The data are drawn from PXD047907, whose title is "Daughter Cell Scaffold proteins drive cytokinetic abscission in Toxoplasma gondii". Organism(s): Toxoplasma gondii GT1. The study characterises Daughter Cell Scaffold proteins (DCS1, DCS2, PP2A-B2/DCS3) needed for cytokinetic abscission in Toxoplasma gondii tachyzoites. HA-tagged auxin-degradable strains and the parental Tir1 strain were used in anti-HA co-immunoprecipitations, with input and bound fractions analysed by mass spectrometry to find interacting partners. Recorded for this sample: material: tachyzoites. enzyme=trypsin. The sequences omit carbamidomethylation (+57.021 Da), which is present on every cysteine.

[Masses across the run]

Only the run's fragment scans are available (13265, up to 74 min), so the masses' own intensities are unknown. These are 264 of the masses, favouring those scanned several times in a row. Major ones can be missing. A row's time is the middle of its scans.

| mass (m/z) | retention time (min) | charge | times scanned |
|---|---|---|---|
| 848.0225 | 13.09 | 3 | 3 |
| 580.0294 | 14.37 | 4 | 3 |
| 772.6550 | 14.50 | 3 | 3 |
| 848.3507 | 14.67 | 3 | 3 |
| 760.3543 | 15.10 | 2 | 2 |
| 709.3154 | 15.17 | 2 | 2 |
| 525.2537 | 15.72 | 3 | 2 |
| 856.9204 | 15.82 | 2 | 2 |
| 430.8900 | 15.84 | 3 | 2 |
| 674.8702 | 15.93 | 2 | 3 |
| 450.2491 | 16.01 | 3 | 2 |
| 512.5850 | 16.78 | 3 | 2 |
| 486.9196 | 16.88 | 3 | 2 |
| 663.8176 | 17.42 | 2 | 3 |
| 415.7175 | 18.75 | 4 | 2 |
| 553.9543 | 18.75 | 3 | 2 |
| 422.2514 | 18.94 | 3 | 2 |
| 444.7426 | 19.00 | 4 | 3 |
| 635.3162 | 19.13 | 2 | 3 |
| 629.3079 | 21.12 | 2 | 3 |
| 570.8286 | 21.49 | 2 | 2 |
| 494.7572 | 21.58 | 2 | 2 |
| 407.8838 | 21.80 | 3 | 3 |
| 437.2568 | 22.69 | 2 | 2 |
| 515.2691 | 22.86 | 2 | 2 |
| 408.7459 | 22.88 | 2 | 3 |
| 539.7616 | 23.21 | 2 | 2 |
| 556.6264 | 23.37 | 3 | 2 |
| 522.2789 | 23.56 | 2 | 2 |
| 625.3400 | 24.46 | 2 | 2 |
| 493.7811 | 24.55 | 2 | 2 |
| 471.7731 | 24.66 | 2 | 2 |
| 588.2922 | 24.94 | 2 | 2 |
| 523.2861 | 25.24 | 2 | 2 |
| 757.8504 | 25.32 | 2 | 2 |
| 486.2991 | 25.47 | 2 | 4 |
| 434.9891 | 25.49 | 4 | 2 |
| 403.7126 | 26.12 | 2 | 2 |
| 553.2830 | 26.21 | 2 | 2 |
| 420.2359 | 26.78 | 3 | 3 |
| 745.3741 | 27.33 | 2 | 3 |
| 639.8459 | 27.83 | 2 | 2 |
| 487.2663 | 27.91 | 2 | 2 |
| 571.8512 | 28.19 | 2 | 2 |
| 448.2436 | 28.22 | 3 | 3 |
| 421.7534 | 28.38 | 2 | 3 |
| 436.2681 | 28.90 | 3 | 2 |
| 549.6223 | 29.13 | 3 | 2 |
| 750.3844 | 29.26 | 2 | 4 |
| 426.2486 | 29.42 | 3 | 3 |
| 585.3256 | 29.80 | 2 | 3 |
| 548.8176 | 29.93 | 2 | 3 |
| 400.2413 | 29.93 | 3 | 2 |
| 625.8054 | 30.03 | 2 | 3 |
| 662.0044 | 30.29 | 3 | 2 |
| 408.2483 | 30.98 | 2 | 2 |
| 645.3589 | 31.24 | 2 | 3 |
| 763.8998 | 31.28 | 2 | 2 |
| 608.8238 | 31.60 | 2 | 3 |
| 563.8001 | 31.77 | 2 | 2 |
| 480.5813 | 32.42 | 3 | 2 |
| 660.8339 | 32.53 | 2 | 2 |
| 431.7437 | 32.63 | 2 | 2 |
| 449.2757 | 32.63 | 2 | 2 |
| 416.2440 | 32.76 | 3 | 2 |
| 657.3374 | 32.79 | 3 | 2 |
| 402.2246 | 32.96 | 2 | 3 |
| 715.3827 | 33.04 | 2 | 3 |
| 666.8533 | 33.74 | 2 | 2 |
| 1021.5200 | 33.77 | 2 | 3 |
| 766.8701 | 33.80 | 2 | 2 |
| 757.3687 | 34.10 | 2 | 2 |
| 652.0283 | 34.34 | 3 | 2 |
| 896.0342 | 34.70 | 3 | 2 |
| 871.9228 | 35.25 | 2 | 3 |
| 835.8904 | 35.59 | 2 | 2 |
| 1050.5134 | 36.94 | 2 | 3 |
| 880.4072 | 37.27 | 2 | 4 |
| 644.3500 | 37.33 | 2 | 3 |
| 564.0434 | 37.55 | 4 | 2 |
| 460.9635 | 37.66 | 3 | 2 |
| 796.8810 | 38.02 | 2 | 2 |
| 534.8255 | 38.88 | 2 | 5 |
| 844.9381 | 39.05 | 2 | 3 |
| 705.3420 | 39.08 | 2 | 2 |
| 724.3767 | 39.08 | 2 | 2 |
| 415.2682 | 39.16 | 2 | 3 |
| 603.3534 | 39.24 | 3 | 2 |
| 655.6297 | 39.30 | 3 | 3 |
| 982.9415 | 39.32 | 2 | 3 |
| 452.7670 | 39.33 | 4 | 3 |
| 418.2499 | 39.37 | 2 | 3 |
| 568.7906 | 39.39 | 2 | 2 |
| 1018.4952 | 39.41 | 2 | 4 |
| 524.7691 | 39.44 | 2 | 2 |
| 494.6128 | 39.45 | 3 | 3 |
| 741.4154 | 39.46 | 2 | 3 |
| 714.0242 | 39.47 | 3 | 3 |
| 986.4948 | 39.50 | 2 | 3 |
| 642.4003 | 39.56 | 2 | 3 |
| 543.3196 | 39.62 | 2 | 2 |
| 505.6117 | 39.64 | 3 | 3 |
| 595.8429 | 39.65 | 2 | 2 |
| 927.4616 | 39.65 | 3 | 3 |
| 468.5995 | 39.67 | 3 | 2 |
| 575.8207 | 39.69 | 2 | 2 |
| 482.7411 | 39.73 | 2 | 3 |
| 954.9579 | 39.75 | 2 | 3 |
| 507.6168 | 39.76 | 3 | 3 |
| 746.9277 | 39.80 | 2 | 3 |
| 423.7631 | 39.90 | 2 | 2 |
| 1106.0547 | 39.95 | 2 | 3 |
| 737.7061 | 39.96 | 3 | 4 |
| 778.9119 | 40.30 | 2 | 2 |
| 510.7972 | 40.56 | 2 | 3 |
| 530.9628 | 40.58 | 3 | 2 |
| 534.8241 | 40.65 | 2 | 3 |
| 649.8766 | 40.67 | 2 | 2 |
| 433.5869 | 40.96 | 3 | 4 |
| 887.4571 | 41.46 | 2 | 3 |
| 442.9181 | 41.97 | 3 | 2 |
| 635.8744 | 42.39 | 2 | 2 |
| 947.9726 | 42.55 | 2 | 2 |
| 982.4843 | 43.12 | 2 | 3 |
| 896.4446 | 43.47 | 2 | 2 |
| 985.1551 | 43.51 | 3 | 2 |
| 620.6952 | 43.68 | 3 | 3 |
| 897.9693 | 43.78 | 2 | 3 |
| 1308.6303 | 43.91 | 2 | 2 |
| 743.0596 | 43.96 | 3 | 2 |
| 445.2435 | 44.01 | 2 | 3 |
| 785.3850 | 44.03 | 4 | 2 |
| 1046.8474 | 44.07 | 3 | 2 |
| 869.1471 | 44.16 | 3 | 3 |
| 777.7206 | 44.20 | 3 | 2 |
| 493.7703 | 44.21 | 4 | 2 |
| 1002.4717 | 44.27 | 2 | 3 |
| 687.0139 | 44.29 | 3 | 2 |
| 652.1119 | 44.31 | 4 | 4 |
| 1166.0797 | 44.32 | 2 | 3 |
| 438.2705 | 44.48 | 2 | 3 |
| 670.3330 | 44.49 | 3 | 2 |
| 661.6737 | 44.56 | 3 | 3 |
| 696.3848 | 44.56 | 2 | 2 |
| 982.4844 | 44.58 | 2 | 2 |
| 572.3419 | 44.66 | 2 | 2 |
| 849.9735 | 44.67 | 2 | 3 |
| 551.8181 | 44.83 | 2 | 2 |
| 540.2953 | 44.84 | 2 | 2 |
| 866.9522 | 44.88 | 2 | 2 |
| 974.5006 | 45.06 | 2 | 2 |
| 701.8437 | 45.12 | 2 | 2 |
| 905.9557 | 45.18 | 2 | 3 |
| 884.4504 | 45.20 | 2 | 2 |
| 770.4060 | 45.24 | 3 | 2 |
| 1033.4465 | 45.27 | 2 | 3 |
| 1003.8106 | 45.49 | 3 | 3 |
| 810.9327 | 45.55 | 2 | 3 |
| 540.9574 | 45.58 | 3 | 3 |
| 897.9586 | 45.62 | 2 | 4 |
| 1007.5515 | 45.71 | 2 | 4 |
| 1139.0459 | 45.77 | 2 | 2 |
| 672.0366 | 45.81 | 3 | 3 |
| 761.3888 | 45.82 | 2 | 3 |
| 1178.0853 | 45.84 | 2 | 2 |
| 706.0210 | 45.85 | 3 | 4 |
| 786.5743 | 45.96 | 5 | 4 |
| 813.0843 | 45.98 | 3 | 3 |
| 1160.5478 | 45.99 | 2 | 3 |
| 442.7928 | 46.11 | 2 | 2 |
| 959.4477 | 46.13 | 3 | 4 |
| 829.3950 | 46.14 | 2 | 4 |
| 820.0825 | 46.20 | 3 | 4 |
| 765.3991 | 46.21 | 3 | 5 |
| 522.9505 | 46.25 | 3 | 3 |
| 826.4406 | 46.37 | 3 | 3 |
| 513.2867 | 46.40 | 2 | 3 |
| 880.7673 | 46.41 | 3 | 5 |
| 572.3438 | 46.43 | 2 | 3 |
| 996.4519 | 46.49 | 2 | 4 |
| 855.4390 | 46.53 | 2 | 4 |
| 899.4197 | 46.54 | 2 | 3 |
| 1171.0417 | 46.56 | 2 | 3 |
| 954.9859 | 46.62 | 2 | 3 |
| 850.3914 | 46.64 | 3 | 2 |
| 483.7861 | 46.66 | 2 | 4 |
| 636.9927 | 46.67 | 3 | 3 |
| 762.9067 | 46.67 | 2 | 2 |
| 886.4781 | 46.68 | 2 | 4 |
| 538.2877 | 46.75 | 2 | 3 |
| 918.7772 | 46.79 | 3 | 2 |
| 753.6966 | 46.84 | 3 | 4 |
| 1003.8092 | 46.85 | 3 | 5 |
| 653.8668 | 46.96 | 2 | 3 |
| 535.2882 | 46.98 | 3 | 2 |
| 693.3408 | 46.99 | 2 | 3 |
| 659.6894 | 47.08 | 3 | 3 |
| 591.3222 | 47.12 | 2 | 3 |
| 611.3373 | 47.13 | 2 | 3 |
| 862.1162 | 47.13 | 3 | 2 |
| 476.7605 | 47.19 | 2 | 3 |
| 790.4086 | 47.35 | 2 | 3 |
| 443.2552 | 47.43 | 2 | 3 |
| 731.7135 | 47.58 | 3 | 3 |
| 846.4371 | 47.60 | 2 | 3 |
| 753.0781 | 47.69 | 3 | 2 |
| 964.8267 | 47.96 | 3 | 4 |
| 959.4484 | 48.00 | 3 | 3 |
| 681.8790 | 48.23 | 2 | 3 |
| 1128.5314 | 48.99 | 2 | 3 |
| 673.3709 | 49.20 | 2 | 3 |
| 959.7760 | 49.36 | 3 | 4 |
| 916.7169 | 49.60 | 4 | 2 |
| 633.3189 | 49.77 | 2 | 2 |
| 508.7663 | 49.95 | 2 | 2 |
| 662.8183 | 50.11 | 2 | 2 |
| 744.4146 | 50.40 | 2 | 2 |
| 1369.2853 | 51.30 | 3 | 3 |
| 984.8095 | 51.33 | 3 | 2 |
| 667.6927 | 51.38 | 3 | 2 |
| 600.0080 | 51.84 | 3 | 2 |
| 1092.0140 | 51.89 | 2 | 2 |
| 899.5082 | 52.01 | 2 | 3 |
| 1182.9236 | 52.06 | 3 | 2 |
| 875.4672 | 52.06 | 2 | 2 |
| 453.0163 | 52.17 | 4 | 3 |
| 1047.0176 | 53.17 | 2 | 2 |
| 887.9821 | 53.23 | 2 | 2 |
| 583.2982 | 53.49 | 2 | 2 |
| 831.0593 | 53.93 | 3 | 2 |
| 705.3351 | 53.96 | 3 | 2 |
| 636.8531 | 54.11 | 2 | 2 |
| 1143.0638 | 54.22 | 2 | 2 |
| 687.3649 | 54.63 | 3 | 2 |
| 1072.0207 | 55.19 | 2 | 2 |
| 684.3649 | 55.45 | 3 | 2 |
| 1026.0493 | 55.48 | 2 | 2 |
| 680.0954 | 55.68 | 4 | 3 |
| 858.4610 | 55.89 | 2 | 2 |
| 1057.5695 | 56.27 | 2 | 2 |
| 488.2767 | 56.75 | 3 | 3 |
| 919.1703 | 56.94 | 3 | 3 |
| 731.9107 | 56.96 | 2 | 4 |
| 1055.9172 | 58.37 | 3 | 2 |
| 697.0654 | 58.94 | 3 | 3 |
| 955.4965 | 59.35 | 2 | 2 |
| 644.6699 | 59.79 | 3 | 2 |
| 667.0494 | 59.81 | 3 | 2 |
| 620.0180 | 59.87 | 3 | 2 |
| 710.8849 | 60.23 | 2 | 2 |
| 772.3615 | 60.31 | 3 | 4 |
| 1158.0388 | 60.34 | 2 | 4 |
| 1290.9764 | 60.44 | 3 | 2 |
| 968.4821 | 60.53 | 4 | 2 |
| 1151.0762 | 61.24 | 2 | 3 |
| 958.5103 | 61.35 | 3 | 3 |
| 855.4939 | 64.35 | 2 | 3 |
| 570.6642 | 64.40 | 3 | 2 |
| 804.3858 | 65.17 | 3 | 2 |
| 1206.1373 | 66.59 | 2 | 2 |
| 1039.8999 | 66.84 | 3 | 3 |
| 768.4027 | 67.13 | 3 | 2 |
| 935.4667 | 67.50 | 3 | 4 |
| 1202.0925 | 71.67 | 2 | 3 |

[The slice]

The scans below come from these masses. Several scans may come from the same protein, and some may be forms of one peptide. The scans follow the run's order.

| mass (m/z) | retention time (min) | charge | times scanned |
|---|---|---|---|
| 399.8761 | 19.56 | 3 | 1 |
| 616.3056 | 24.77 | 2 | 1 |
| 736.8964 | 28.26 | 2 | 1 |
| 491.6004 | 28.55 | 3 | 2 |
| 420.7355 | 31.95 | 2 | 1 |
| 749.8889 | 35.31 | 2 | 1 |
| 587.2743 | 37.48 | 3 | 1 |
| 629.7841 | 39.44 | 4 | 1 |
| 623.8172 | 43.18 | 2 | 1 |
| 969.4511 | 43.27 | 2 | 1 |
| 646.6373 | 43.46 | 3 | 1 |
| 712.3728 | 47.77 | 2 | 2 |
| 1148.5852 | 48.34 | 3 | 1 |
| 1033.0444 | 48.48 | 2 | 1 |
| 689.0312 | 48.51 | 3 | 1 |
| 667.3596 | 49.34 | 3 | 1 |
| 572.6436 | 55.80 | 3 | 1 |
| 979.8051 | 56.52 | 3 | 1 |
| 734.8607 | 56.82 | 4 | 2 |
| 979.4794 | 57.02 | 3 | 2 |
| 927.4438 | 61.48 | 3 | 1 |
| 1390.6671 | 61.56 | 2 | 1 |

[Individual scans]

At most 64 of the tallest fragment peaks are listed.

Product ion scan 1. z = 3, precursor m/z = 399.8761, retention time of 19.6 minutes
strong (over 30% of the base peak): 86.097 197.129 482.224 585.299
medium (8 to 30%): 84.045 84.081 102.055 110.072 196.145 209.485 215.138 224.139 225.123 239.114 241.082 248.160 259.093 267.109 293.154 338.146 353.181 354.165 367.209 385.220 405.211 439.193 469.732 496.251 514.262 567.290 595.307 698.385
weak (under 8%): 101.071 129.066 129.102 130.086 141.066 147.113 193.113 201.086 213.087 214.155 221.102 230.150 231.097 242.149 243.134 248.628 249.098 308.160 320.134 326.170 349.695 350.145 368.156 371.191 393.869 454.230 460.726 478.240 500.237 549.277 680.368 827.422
Explained peaks:
ion	m/z
y1	147.113
y2	248.160
y3	385.220
y3 2+	193.113
y4	514.262
y5	585.299
y5 2+	293.154
y6	698.385
y6 2+	349.695
y7	827.422
b2	242.149
b3	371.191
b4	500.237
y1-H2O	129.102
y1-NH3	130.086
y2-H2O	230.150
y3-H2O	367.209
y4-H2O	496.251
y4-H2O 2+	248.628
y5-H2O	567.290
y6-H2O	680.368
y7-H2O 2+	405.211
y8-H2O 2+	469.732
b2-H2O	224.139
b2-NH3	225.123
b3-H2O	353.181
b3-NH3	354.165
b4-H2O	482.224
b5-H2O	595.307
a1	101.071
a2	214.155
p-H2O 3+	393.869
internal AE	201.086
internal LE-CO	215.138
internal HT-H2O	221.102
internal EE-CO	231.097
internal HT	239.114
internal EE-H2O	241.082
internal LE	243.134
internal EH-H2O	249.098
internal EE	259.093
internal EH	267.109
internal AEH-H2O	320.134
internal AEH	338.146
internal EHT-H2O	350.145
internal EHT	368.156
internal AEHT	439.193
Imm-E-H2O	84.045
Imm-K-NH3	84.081
Imm-L/I	86.097
Imm-E	102.055
Imm-H	110.072
Assignment: QLEEIAEHTK 99%
Protein: L-lactate dehydrogenase (TGGT1_232350, A0A125YWC8)

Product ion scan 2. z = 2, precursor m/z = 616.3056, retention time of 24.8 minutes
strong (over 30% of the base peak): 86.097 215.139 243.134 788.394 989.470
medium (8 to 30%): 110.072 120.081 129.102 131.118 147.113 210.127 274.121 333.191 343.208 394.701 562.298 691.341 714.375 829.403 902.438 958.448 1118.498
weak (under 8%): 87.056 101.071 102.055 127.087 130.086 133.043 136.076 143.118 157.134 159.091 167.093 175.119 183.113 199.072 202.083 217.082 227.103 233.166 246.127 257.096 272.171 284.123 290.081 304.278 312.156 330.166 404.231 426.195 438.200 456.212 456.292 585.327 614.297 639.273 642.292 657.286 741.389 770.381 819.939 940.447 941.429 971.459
Explained peaks:
ion	m/z
y1	147.113
y2	333.191
y3	404.231
y5	562.298
y6	691.341
y7	788.394
y7 2+	394.701
y8	902.438
y9	989.470
b2	243.134
b3	330.166
y1-H2O	129.102
y1-NH3	130.086
y7-H2O	770.381
y9-H2O	971.459
b3-H2O	312.156
b4-H2O	426.195
a2	215.139
internal ES-H2O	199.072
internal SN	202.083
internal ES	217.082
internal PE	227.103
internal PEG	284.123
internal PEGTA	456.212
internal PEGTAW	642.292
Imm-L/I	86.097
Imm-N	87.056
Imm-E	102.055
Imm-W	159.091
Assignment: IESNPEGTAWK 99%
Protein: Ubiquitin-fold modifier-conjugating enzyme 1 (TGGT1_213830, A0A125YNM1)

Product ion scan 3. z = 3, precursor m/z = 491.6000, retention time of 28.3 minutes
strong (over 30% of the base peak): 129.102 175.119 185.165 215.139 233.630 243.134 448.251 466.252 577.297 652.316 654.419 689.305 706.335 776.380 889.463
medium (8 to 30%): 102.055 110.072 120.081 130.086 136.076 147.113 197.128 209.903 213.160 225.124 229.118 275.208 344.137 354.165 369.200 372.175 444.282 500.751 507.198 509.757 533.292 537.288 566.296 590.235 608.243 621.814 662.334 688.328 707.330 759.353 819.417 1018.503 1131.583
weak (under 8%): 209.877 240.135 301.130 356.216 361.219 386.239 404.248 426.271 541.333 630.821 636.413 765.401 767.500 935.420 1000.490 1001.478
Explained peaks:
ion	m/z
y1	147.113
y2	275.208
y3	404.248
y4	533.292
y5	662.334
y6	776.380
y7	889.463
y8	1018.503
y8 2+	509.757
y9	1131.583
y9 2+	566.296
y10 2+	630.821
b2	213.160
y1-H2O	129.102
y1-NH3	130.086
y3-H2O	386.239
y6-NH3	759.353
y8-H2O	1000.490
y8-NH3	1001.478
y8-H2O 2+	500.751
y10-H2O 2+	621.814
a2	185.165
internal ELE-H2O	354.165
internal IEL	356.216
internal ELE	372.175
Imm-E	102.055
Assignment: VIELELNEEEKK 99%
Protein: L-lactate dehydrogenase (TGGT1_232350, A0A125YWC8)
Probable second peptide in the scan: KLTTPLIEESSVR, charge 3, m/z 491.62; its peaks: y1 175.119, y3 361.219, b4 444.282, y4 448.251, b5 541.333, y5 577.297, b6 654.419, y6 706.335, b7 767.500, y7 819.417

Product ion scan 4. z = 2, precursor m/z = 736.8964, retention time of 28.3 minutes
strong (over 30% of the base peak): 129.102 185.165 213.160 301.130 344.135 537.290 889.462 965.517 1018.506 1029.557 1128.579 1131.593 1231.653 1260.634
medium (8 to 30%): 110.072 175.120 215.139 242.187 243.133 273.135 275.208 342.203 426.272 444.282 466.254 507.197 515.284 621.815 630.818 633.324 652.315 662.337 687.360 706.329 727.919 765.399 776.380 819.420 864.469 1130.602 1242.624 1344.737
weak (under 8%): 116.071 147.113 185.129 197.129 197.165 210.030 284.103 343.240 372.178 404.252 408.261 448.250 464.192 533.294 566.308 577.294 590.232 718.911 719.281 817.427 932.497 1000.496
The same neutral mass as scan 3, in a different charge state and at about the same time. The peaks in common include that scan's y3, y4, y5, y6, y7, y8, y9 and y10 2+.
Explained peaks:
ion	m/z
y1	147.113
y2	275.208
y3	404.252
y4	533.294
y5	662.337
y6	776.380
y7	889.462
y8	1018.506
y9	1131.593
y10	1260.634
y10 2+	630.818
y11 2+	687.360
b2	213.160
b3	342.203
y1-H2O	129.102
y4-H2O	515.284
y8-H2O	1000.496
y10-H2O	1242.624
y10-H2O 2+	621.815
a2	185.165
internal ELE	372.178
Assignment: VIELELNEEEKK 99%
Protein: L-lactate dehydrogenase (TGGT1_232350, A0A125YWC8)
Probable second peptide in the scan: KLTTPLIEESSVR, charge 2, m/z 736.92; its peaks: y1 175.120, b2 242.187, b4 444.282, y4 448.250, y5 577.294, y7 819.420, y9 1029.557, y10 1130.602, y11 1231.653, y12 1344.737

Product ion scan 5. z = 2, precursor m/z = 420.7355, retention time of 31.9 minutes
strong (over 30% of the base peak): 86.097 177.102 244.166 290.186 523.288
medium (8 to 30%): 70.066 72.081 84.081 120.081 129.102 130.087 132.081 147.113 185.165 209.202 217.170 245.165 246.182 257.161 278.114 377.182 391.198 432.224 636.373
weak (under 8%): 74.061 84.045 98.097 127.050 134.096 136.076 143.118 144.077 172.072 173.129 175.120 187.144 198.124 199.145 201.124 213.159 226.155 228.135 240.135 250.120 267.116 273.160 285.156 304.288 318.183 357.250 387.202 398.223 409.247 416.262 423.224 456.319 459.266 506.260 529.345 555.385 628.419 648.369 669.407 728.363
Explained peaks: none made
Assignment: no reliable match

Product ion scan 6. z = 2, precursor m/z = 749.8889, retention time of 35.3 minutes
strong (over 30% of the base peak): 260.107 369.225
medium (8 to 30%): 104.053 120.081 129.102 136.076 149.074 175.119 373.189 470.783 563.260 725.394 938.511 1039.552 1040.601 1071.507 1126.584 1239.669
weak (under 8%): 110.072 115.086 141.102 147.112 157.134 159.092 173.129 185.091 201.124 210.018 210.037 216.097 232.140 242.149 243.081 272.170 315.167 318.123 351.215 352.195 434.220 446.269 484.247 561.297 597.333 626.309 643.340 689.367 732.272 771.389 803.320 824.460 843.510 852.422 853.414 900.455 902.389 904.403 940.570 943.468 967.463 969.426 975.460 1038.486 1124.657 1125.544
Explained peaks:
ion	m/z
y1	175.119
y2	272.170
y3	369.225
y4	484.247
y5	597.333
y6	725.394
y7	824.460
y8	938.511
y9	1039.552
y10	1126.584
y11	1239.669
b2	260.107
b3	373.189
y3-H2O	351.215
y3-NH3	352.195
b2-NH3	243.081
internal LS-CO	173.129
internal LS	201.124
internal TN	216.097
internal QL	242.149
internal TNV	315.167
Imm-M	104.053
Assignment: MQLSTNVQLDPPR 99%
Protein: Immune mapped protein 2 N-terminal domain-containing protein (TGGT1_227030, S7W5S9)

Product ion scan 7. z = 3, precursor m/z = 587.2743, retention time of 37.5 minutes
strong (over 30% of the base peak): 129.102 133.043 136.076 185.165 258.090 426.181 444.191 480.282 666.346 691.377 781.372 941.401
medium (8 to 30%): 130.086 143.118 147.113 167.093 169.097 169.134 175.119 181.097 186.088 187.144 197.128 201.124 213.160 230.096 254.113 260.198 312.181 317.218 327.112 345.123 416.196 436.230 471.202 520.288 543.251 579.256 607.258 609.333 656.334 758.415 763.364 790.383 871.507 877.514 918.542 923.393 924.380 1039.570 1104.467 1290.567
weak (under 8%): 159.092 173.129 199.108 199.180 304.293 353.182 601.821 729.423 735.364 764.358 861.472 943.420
Explained peaks:
ion	m/z
y1	147.113
y2	260.198
y3	317.218
y4	480.282
y6	666.346
y7	781.372
y8	941.401
y8 2+	471.202
y9	1104.467
y11	1290.567
b2	213.160
y1-H2O	129.102
y1-NH3	130.086
y7-H2O	763.364
y8-H2O	923.393
y8-NH3	924.380
a2	185.165
internal PC-CO	230.096
internal PC	258.090
internal PCS-H2O	327.112
internal PCS	345.123
internal PCSV	444.191
internal PCSVY	607.258
Imm-C(cam)	133.043
Imm-Y	136.076
Assignment: VIPCSVYCN[Deamidated]GEYGLK 99%
Protein: L-lactate dehydrogenase (TGGT1_232350, A0A125YWC8)

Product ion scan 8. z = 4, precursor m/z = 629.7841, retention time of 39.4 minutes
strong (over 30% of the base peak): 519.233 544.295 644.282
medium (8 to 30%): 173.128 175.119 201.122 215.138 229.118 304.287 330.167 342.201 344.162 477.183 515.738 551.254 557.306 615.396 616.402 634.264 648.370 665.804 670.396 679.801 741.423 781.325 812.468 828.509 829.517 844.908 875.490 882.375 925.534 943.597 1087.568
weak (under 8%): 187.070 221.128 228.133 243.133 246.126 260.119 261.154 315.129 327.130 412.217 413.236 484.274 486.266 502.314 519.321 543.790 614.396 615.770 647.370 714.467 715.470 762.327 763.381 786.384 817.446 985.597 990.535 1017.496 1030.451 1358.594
Explained peaks:
ion	m/z
y1	175.119
y4	519.233
y4 2+	260.119
y5	634.264
y6	781.325
y7	882.375
b4	477.183
b6 2+	344.162
b7	786.384
b9	1030.451
b9 2+	515.738
b10 2+	551.254
b11 2+	615.770
b12 2+	644.282
b13	1358.594
b13 2+	679.801
internal IVE	342.201
Assignment: HDSHPIVEDAEGAYLTFDPSCR 99%
Protein: Immune mapped protein 2 N-terminal domain-containing protein (TGGT1_227030, S7W5S9)

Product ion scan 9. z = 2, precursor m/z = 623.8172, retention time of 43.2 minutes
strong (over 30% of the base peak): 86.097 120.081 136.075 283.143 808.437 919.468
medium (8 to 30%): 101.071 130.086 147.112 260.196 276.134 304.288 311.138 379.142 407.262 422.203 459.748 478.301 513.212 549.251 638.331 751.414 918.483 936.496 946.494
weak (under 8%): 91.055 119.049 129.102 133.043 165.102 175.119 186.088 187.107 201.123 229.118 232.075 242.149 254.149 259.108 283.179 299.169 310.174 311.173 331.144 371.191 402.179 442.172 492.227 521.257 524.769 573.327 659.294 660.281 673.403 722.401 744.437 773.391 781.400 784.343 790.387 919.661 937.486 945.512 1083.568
Explained peaks:
ion	m/z
y1	147.112
y2	260.196
y3	407.262
y4	478.301
y5	638.331
y6	751.414
y7	808.437
y8	936.496
y9	1083.568
b2	311.138
y1-H2O	129.102
y1-NH3	130.086
y8-NH3	919.468
a2	283.143
internal QG	186.088
internal CA	232.075
internal FQ	276.134
internal QGI	299.169
internal GIC	331.144
internal CAF	379.142
internal GICA	402.179
internal ICAF	492.227
Imm-L/I	86.097
Imm-Q	101.071
Imm-F	120.081
Imm-C(cam)	133.043
Imm-Y	136.075
Assignment: YFQGICAFLK 99%
Protein: Immune mapped protein 2 N-terminal domain-containing protein (TGGT1_227030, S7W5S9)

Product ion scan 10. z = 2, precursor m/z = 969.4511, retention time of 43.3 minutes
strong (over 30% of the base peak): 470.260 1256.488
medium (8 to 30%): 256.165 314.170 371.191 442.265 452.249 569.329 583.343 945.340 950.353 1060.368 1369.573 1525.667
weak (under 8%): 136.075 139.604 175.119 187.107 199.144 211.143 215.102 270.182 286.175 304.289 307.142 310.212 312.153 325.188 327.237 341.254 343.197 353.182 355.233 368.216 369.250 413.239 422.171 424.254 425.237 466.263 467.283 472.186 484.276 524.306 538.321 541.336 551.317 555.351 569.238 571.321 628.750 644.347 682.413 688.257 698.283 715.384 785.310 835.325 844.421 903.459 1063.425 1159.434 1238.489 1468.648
Explained peaks:
ion	m/z
y2	307.142
y3	422.171
y4	569.238
y5	698.283
y6	785.310
y7	945.340
y8	1060.368
y9	1159.434
y10	1256.488
y10 2+	628.750
y11	1369.573
y12	1468.648
y13	1525.667
b2	215.102
b3	314.170
b4	413.239
b5	470.260
b6	569.329
b7	682.413
y10-H2O	1238.489
b5-H2O	452.249
b6-H2O	551.317
a2	187.107
a3	286.175
a5	442.265
a6	541.336
internal VV	199.144
internal IP	211.143
internal VVG	256.165
internal GVI	270.182
internal VIP	310.212
internal PVD	312.153
internal VVGV	355.233
internal VGVI	369.250
internal DVVG	371.191
internal IPVD	425.237
internal PVDC	472.186
internal PVDCSE	688.257
Assignment: VDVVGVIPVDCSEFDCK 99%
Protein: Immune mapped protein 2 N-terminal domain-containing protein (TGGT1_227030, S7W5S9)

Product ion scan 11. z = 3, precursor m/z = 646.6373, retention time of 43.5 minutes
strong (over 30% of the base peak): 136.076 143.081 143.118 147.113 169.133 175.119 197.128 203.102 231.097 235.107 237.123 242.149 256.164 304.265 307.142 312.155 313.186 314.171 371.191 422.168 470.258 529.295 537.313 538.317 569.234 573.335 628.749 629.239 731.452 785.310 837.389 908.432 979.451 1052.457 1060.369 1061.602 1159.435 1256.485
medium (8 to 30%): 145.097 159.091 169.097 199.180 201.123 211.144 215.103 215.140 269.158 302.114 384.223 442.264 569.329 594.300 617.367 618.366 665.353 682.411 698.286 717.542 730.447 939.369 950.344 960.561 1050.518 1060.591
Same neutral mass as scan 10, in a different charge state and at about the same time. Shared peaks include scan 10's y3, y4, y5, y6, y8, y9, y10 and y10 2+.
Explained peaks:
ion	m/z
y1	147.113
y2	307.142
y3	422.168
y4	569.234
y5	698.286
y6	785.310
y8	1060.369
y9	1159.435
y10	1256.485
y10 2+	628.749
b2	215.103
b3	314.171
b5	470.258
b6	569.329
b7	682.411
a5	442.264
internal VVG	256.164
internal PVD	312.155
internal DVVG	371.191
Assignment: VDVVGVIPVDCSEFDCK 99%
Protein: Immune mapped protein 2 N-terminal domain-containing protein (TGGT1_227030, S7W5S9)

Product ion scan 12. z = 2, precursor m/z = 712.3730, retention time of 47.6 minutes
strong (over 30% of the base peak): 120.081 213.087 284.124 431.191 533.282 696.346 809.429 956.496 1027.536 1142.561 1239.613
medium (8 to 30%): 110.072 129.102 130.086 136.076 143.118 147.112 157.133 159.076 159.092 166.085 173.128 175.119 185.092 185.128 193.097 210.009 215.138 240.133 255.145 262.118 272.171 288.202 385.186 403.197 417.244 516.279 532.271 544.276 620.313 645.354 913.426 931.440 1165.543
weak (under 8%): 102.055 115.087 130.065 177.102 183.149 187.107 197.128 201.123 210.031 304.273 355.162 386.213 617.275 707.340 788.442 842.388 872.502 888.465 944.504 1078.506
Explained peaks:
ion	m/z
y1	175.119
y2	272.171
y3	386.213
y4	533.282
y5	696.346
y6	809.429
y7	956.496
y8	1027.536
y9	1142.561
y10	1239.613
y10 2+	620.313
b2	185.128
y2-NH3	255.145
a2	157.133
internal PD-CO	185.092
internal PD	213.087
internal FN	262.118
internal PDA	284.124
internal PDAF	431.191
internal PDAFI	544.276
internal PDAFIY	707.340
Imm-F	120.081
Imm-Y	136.076
Assignment: AIPDAFIYFNPR 99%
Protein: Immune mapped protein 2 N-terminal domain-containing protein (TGGT1_227030, S7W5S9)

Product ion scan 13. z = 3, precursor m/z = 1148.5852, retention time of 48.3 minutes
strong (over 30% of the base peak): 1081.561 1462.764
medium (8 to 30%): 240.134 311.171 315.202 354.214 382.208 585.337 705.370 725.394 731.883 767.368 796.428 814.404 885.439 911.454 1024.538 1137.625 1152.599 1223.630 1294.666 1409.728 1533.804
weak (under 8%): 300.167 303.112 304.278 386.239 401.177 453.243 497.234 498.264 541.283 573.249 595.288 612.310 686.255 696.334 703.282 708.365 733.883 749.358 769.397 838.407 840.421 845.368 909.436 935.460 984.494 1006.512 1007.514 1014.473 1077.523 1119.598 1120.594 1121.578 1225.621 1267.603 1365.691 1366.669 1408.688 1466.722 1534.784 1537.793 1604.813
Explained peaks:
ion	m/z
y3	315.202
y4	386.239
y7	585.337
y10	814.404
y11	885.439
y12	984.494
y13	1081.561
y13 2+	541.283
y14	1152.599
y15	1223.630
y16	1294.666
y17	1365.691
y18	1462.764
y18 2+	731.883
y19	1533.804
y20	1604.813
b5	498.264
b6	612.310
b7	725.394
b8	796.428
b9	911.454
b10	1024.538
b11	1137.625
b14	1409.728
b16	1537.793
b6-NH3	595.288
b7-NH3	708.365
b10-NH3	1007.514
b11-H2O	1119.598
b11-NH3	1120.594
internal AAP	240.134
internal ACA	303.112
internal AAAP	311.171
internal PAAAA	382.208
internal PVAGGD	497.234
Assignment: ALQGQNIADLISNAGACAAAAPAAAAPVAGGDAGAAPAK 99%
Protein: Ribosomal protein RPP1 (TGGT1_260260, A0A125YWZ1)

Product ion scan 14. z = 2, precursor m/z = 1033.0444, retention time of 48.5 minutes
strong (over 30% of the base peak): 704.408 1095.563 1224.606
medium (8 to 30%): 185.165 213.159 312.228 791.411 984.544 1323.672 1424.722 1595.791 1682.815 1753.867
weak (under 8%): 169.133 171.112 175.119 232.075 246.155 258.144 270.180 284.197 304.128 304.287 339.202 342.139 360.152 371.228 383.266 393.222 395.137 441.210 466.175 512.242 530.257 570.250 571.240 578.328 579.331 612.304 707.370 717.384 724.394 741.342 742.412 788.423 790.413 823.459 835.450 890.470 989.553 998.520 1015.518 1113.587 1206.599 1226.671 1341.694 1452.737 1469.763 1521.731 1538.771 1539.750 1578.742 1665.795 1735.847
Explained peaks:
ion	m/z
y1	175.119
y2	246.155
y3	393.222
y6	704.408
y7	835.450
y8	998.520
y9	1095.563
y10	1224.606
y11	1323.672
y12	1424.722
y13	1538.771
y14	1595.791
y15	1682.815
y16	1753.867
b2	213.159
b3	312.228
b4	383.266
b8	742.412
y10-H2O	1206.599
y13-NH3	1521.731
y14-NH3	1578.742
y15-NH3	1665.795
y16-H2O	1735.847
b8-H2O	724.394
b9-H2O	823.459
a2	185.165
internal VA	171.112
internal VAS	258.144
internal VVA	270.180
internal SGNT	360.152
Assignment: LVVASGNTVEPYMPTLFAR 99%
Protein: Ribosomal protein RPP1 (TGGT1_260260, A0A125YWZ1)

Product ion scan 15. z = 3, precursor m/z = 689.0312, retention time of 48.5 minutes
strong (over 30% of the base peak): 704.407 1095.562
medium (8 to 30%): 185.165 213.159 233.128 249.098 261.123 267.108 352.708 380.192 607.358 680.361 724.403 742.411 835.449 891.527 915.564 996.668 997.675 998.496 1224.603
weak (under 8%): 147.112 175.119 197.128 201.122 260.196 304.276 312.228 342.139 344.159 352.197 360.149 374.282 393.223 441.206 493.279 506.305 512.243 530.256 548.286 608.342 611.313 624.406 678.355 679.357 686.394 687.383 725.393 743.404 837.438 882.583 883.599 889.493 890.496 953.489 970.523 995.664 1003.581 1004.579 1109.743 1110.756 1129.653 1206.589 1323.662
The same neutral mass as scan 14, at another charge and at about the same time. Shared peaks include that scan's b8, y1, y3, y6, y7, y9, y10 and y11.
Explained peaks:
ion	m/z
y1	175.119
y3	393.223
y4	506.305
y5	607.358
y6	704.407
y6 2+	352.708
y7	835.449
y9	1095.562
y9 2+	548.286
y10	1224.603
y11	1323.662
b2	213.159
b3	312.228
b8	742.411
b10	970.523
y6-H2O	686.394
y6-NH3	687.383
y10-H2O	1206.589
b8-H2O	724.403
b10-NH3	953.489
a2	185.165
internal TV	201.122
internal PY-CO	233.128
internal PY	261.123
internal SGNT	360.149
Assignment: LVVASGNTVEPYMPTLFAR 99%
Protein: Ribosomal protein RPP1 (TGGT1_260260, A0A125YWZ1)

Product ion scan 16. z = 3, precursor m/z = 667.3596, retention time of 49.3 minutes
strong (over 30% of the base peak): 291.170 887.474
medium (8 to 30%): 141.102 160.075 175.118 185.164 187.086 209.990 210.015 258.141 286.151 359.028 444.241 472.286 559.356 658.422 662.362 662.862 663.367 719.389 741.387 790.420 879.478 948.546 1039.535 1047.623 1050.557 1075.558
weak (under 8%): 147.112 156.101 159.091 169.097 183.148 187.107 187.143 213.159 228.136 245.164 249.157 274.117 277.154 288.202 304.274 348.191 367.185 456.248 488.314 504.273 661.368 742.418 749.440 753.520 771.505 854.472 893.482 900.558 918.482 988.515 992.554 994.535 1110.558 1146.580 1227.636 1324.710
Explained peaks: none made
Assignment: unidentified

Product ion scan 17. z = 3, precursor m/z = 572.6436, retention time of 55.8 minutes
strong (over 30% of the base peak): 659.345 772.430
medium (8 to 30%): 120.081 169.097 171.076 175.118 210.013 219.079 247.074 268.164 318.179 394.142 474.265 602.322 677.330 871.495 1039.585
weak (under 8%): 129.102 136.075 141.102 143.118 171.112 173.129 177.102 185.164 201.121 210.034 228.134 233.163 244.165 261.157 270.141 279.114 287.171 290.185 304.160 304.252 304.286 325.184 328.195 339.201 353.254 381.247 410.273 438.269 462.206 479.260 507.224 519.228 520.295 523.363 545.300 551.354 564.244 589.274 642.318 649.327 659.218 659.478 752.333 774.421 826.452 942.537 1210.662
Explained peaks:
ion	m/z
y1	175.118
y2	304.160
y4	474.265
y5	545.300
y6	602.322
y7	659.345
y8	772.430
y9	871.495
y10	942.537
y11	1039.585
y11 2+	520.295
b2	247.074
b3	394.142
b4	507.224
b5	564.244
b6	677.330
y7-NH3	642.318
a2	219.079
internal PA-CO	141.102
internal IG-CO	143.118
internal PA	169.097
internal IG	171.112
internal IGG	228.134
internal FI-CO	233.163
internal FI	261.157
internal GLP	268.164
internal MF	279.114
internal FIG	318.179
internal GLPA	339.201
internal IGLP	381.247
internal PAVIG	438.269
Imm-F	120.081
Assignment: DMFIGLPAVIGGAGIER 99%
Protein: L-lactate dehydrogenase (TGGT1_232350, A0A125YWC8)

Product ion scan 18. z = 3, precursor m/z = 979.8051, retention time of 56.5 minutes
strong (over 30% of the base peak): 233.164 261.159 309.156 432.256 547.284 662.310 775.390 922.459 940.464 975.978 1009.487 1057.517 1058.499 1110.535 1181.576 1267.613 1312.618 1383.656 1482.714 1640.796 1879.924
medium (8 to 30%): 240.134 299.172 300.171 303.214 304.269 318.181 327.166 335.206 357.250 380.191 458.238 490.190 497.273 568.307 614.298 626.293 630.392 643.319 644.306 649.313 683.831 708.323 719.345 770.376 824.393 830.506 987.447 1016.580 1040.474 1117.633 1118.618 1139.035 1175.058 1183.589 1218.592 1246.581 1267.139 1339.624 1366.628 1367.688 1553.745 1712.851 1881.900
Explained peaks:
ion	m/z
y2	303.214
y3	432.256
y4	547.284
y5	662.310
y6	775.390
y7	922.459
y8	1009.487
y9	1110.535
y10	1181.576
y11	1312.618
y12	1383.656
y13	1482.714
y14	1553.745
y15	1640.796
y18	1879.924
y18 2+	940.464
y19 2+	975.978
y20 2+	1057.517
y21 2+	1139.035
y24 2+	1246.581
b2	261.159
b3	318.181
b8	824.393
b9	987.447
b10	1058.499
y12-NH3 2+	683.831
b3-H2O	300.171
b7-H2O	643.319
b7-NH3	644.306
b10-H2O	1040.474
b14-H2O	1366.628
a2	233.164
internal APA	240.134
internal LGQ	299.172
internal PAAS	327.166
internal PAASAV	497.273
Assignment: FLGQGSAYYAPAASAVAMATSFLN[Deamidated]DEKR 99%
Protein: L-lactate dehydrogenase (TGGT1_232350, A0A125YWC8)

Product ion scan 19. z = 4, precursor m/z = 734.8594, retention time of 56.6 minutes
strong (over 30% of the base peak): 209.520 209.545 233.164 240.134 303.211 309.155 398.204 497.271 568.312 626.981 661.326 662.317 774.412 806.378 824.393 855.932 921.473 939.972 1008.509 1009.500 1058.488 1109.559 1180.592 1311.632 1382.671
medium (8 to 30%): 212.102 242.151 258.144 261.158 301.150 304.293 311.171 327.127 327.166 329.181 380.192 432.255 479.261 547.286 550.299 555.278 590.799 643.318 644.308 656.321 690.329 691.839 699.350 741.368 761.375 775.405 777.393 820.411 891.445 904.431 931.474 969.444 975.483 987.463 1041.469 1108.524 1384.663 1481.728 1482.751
Relative to scan 18, the neutral mass is about 0.98 Da lighter. The peaks in common include that scan's b2, b8, b9, b10, y2, y3 and y4. Moved by the same mass: that scan's y6 to 774.412, y7 to 921.473, y8 to 1008.509, y9 to 1109.559, y10 to 1180.592.
Explained peaks:
ion	m/z
y2	303.211
y3	432.255
y4	547.286
y6	774.412
y7	921.473
y8	1008.509
y9	1109.559
y9 2+	555.278
y10	1180.592
y10 2+	590.799
y11	1311.632
y11 2+	656.321
y12	1382.671
y12 2+	691.839
y13	1481.728
y13 2+	741.368
y15 2+	820.411
y16 2+	855.932
y17 2+	891.445
y18 2+	939.972
y18 3+	626.981
y19 2+	975.483
b2	261.158
b7	661.326
b8	824.393
b9	987.463
b10	1058.488
b14	1384.663
y18-NH3 2+	931.474
b7-H2O	643.318
b7-NH3	644.308
b8-H2O	806.378
b9-H2O	969.444
b10-NH3	1041.469
a2	233.164
internal APA	240.134
internal AVA	242.151
internal EK	258.144
internal AASA	301.150
internal APAA	311.171
internal PAAS	327.166
internal ASAV	329.181
internal PAASA	398.204
internal PAASAV	497.271
Assignment: FLGQGSAYYAPAASAVAMATSFLNDEKR 99%
Protein: L-lactate dehydrogenase (TGGT1_232350, A0A125YWC8)

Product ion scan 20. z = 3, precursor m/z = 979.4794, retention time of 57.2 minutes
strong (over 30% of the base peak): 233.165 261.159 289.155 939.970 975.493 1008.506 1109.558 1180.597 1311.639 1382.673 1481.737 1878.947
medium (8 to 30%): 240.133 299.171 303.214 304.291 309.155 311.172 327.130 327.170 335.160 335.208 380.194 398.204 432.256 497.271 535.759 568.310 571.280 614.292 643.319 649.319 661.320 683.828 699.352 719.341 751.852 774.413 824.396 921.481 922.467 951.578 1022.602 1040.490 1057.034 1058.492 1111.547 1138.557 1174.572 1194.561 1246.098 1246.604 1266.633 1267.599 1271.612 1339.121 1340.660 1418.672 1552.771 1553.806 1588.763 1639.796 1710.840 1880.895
Same neutral mass as scan 19, at another charge. Recurring here: that scan's y8, y9, y10, y11, y12, y13, y18 2+ and y19 2+.
Explained peaks:
ion	m/z
y2	303.214
y3	432.256
y6	774.413
y7	921.481
y8	1008.506
y9	1109.558
y10	1180.597
y11	1311.639
y12	1382.673
y13	1481.737
y14	1552.771
y15	1639.796
y16	1710.840
y18	1878.947
y18 2+	939.970
y19 2+	975.493
y20 2+	1057.034
y21 2+	1138.557
y24 2+	1246.098
b2	261.159
b7	661.320
b8	824.396
b10	1058.492
b7-H2O	643.319
b10-H2O	1040.490
a2	233.165
internal APA	240.133
internal LGQ	299.171
internal APAA	311.172
internal PAASA	398.204
internal PAASAV	497.271
y24 2+ M+1	1246.604
Assignment: FLGQGSAYYAPAASAVAMATSFLNDEKR 99%
Protein: L-lactate dehydrogenase (TGGT1_232350, A0A125YWC8)

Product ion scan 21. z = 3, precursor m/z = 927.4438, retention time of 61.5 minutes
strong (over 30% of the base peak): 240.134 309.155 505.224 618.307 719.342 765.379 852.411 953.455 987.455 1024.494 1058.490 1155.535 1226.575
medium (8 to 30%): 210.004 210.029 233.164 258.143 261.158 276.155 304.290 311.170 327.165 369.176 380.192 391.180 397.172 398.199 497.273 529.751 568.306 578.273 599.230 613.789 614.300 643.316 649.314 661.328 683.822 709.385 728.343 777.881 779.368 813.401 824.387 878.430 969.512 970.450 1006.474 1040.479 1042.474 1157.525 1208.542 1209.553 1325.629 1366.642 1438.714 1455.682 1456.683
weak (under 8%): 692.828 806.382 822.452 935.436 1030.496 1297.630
Relative to scan 19, the neutral mass is about 156.10 Da lighter. Shared peaks include that scan's b2, b7, b8, b9 and b10. Shifted by that mass: that scan's y3 to 276.155 (y2 here), y4 to 391.180 (y3 here), y6 to 618.307 (y5 here), y7 to 765.379 (y6 here), y8 to 852.411 (y7 here).
Explained peaks:
ion	m/z
y2	276.155
y3	391.180
y4	505.224
y5	618.307
y6	765.379
y7	852.411
y8	953.455
y9	1024.494
y10 2+	578.273
y11 2+	613.789
y12	1325.629
y15 2+	777.881
y16 2+	813.401
b2	261.158
b7	661.328
b8	824.387
b9	987.455
b10	1058.490
b11	1155.535
b12	1226.575
b13	1297.630
b15	1455.682
y2-H2O	258.143
y8-H2O	935.436
y9-H2O	1006.474
y11-H2O	1208.542
y19-NH3 2+	970.450
b7-H2O	643.316
b8-H2O	806.382
b10-H2O	1040.479
b12-NH3	1209.553
b14-H2O	1366.642
a2	233.164
a10	1030.496
internal APA	240.134
internal APAA	311.170
internal PAAS	327.165
internal PAASAV	497.273
b15 M+1	1456.683
Assignment: FLGQGSAYYAPAASAVAMATSFLNDEK 99%
Protein: L-lactate dehydrogenase (TGGT1_232350, A0A125YWC8)

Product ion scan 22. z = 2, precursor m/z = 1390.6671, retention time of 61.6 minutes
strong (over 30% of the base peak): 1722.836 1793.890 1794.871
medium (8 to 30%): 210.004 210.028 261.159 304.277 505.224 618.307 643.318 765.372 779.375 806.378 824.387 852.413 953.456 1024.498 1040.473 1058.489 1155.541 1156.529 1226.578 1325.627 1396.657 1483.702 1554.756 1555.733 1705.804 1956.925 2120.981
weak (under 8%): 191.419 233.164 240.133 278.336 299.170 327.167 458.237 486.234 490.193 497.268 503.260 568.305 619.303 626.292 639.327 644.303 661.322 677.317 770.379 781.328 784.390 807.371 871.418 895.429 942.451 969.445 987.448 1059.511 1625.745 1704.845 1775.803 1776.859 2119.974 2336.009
The same neutral mass as scan 21, in a different charge state and at about the same time. Recurring here: scan 21's b12, y4, y5, y6, y7, y8, y9 and y12.
Explained peaks:
ion	m/z
y4	505.224
y5	618.307
y6	765.372
y7	852.413
y8	953.456
y9	1024.498
y12	1325.627
y13	1396.657
y14	1483.702
y17	1722.836
y18	1793.890
y19	1956.925
y20	2119.974
b2	261.159
b5	503.260
b7	661.322
b8	824.387
b9	987.448
b10	1058.489
b11	1155.541
b12	1226.578
b16	1554.756
y17-H2O	1704.845
y17-NH3	1705.804
y18-NH3	1776.859
b5-NH3	486.234
b7-H2O	643.318
b7-NH3	644.303
b8-H2O	806.378
b8-NH3	807.371
b9-H2O	969.445
b10-H2O	1040.473
a2	233.164
internal APA	240.133
internal LGQ	299.170
internal PAAS	327.167
internal PAASAV	497.268
y20 M+1	2120.981
Assignment: FLGQGSAYYAPAASAVAMATSFLNDEK 99%
Protein: L-lactate dehydrogenase (TGGT1_232350, A0A125YWC8)

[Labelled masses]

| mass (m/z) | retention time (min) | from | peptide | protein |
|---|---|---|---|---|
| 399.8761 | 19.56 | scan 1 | QLEEIAEHTK | L-lactate dehydrogenase (A0A125YWC8) |
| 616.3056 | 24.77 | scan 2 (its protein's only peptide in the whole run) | IESNPEGTAWK | Ubiquitin-fold modifier-conjugating enzyme 1 (A0A125YNM1) (rests on one peptide) |
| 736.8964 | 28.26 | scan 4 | VIELELNEEEKK | L-lactate dehydrogenase (A0A125YWC8) |
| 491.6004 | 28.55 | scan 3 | VIELELNEEEKK | L-lactate dehydrogenase (A0A125YWC8) |
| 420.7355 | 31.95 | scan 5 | unlabelled | - |
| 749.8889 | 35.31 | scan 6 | MQLSTNVQLDPPR | Immune mapped protein 2 N-terminal domain-containing protein (S7W5S9) |
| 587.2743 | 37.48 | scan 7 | VIPCSVYCN[Deamidated]GEYGLK | L-lactate dehydrogenase (A0A125YWC8) |
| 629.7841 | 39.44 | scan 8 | HDSHPIVEDAEGAYLTFDPSCR | Immune mapped protein 2 N-terminal domain-containing protein (S7W5S9) |
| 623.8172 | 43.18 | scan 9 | YFQGICAFLK | Immune mapped protein 2 N-terminal domain-containing protein (S7W5S9) |
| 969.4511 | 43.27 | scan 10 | VDVVGVIPVDCSEFDCK | Immune mapped protein 2 N-terminal domain-containing protein (S7W5S9) |
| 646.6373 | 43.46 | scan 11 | VDVVGVIPVDCSEFDCK | Immune mapped protein 2 N-terminal domain-containing protein (S7W5S9) |
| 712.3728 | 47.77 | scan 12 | AIPDAFIYFNPR | Immune mapped protein 2 N-terminal domain-containing protein (S7W5S9) |
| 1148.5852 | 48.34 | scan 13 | ALQGQNIADLISNAGACAAAAPAAAAPVAGGDAGAAPAK | Ribosomal protein RPP1 (A0A125YWZ1) |
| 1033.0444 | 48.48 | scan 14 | LVVASGNTVEPYMPTLFAR | Ribosomal protein RPP1 (A0A125YWZ1) |
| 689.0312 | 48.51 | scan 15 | LVVASGNTVEPYMPTLFAR | Ribosomal protein RPP1 (A0A125YWZ1) |
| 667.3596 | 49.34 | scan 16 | unlabelled | - |
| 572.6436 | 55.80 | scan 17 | DMFIGLPAVIGGAGIER | L-lactate dehydrogenase (A0A125YWC8) |
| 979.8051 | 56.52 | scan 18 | FLGQGSAYYAPAASAVAMATSFLN[Deamidated]DEKR | L-lactate dehydrogenase (A0A125YWC8) |
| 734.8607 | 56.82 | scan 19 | FLGQGSAYYAPAASAVAMATSFLNDEKR | L-lactate dehydrogenase (A0A125YWC8) |
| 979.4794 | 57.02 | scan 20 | FLGQGSAYYAPAASAVAMATSFLNDEKR | L-lactate dehydrogenase (A0A125YWC8) |
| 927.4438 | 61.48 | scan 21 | FLGQGSAYYAPAASAVAMATSFLNDEK | L-lactate dehydrogenase (A0A125YWC8) |
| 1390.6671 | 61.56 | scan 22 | FLGQGSAYYAPAASAVAMATSFLNDEK | L-lactate dehydrogenase (A0A125YWC8) |

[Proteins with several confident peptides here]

- Scans 1, 3, 4, 7, 17, 18, 19, 20, 21 and 22: 6 peptides of L-lactate dehydrogenase (TGGT1_232350, A0A125YWC8). These scans cover residues 219-228 and 237-308 of its 329 residues.
- Scans 6, 8, 9, 10, 11 and 12: 5 peptides of Immune mapped protein 2 N-terminal domain-containing protein (TGGT1_227030, S7W5S9). These scans cover residues 6-27, 38-49, 64-86 and 133-149 of its 170 residues.
- Scans 13, 14 and 15: 2 peptides of Ribosomal protein RPP1 (TGGT1_260260, A0A125YWZ1). These scans cover residues 102-159 of its 179 residues.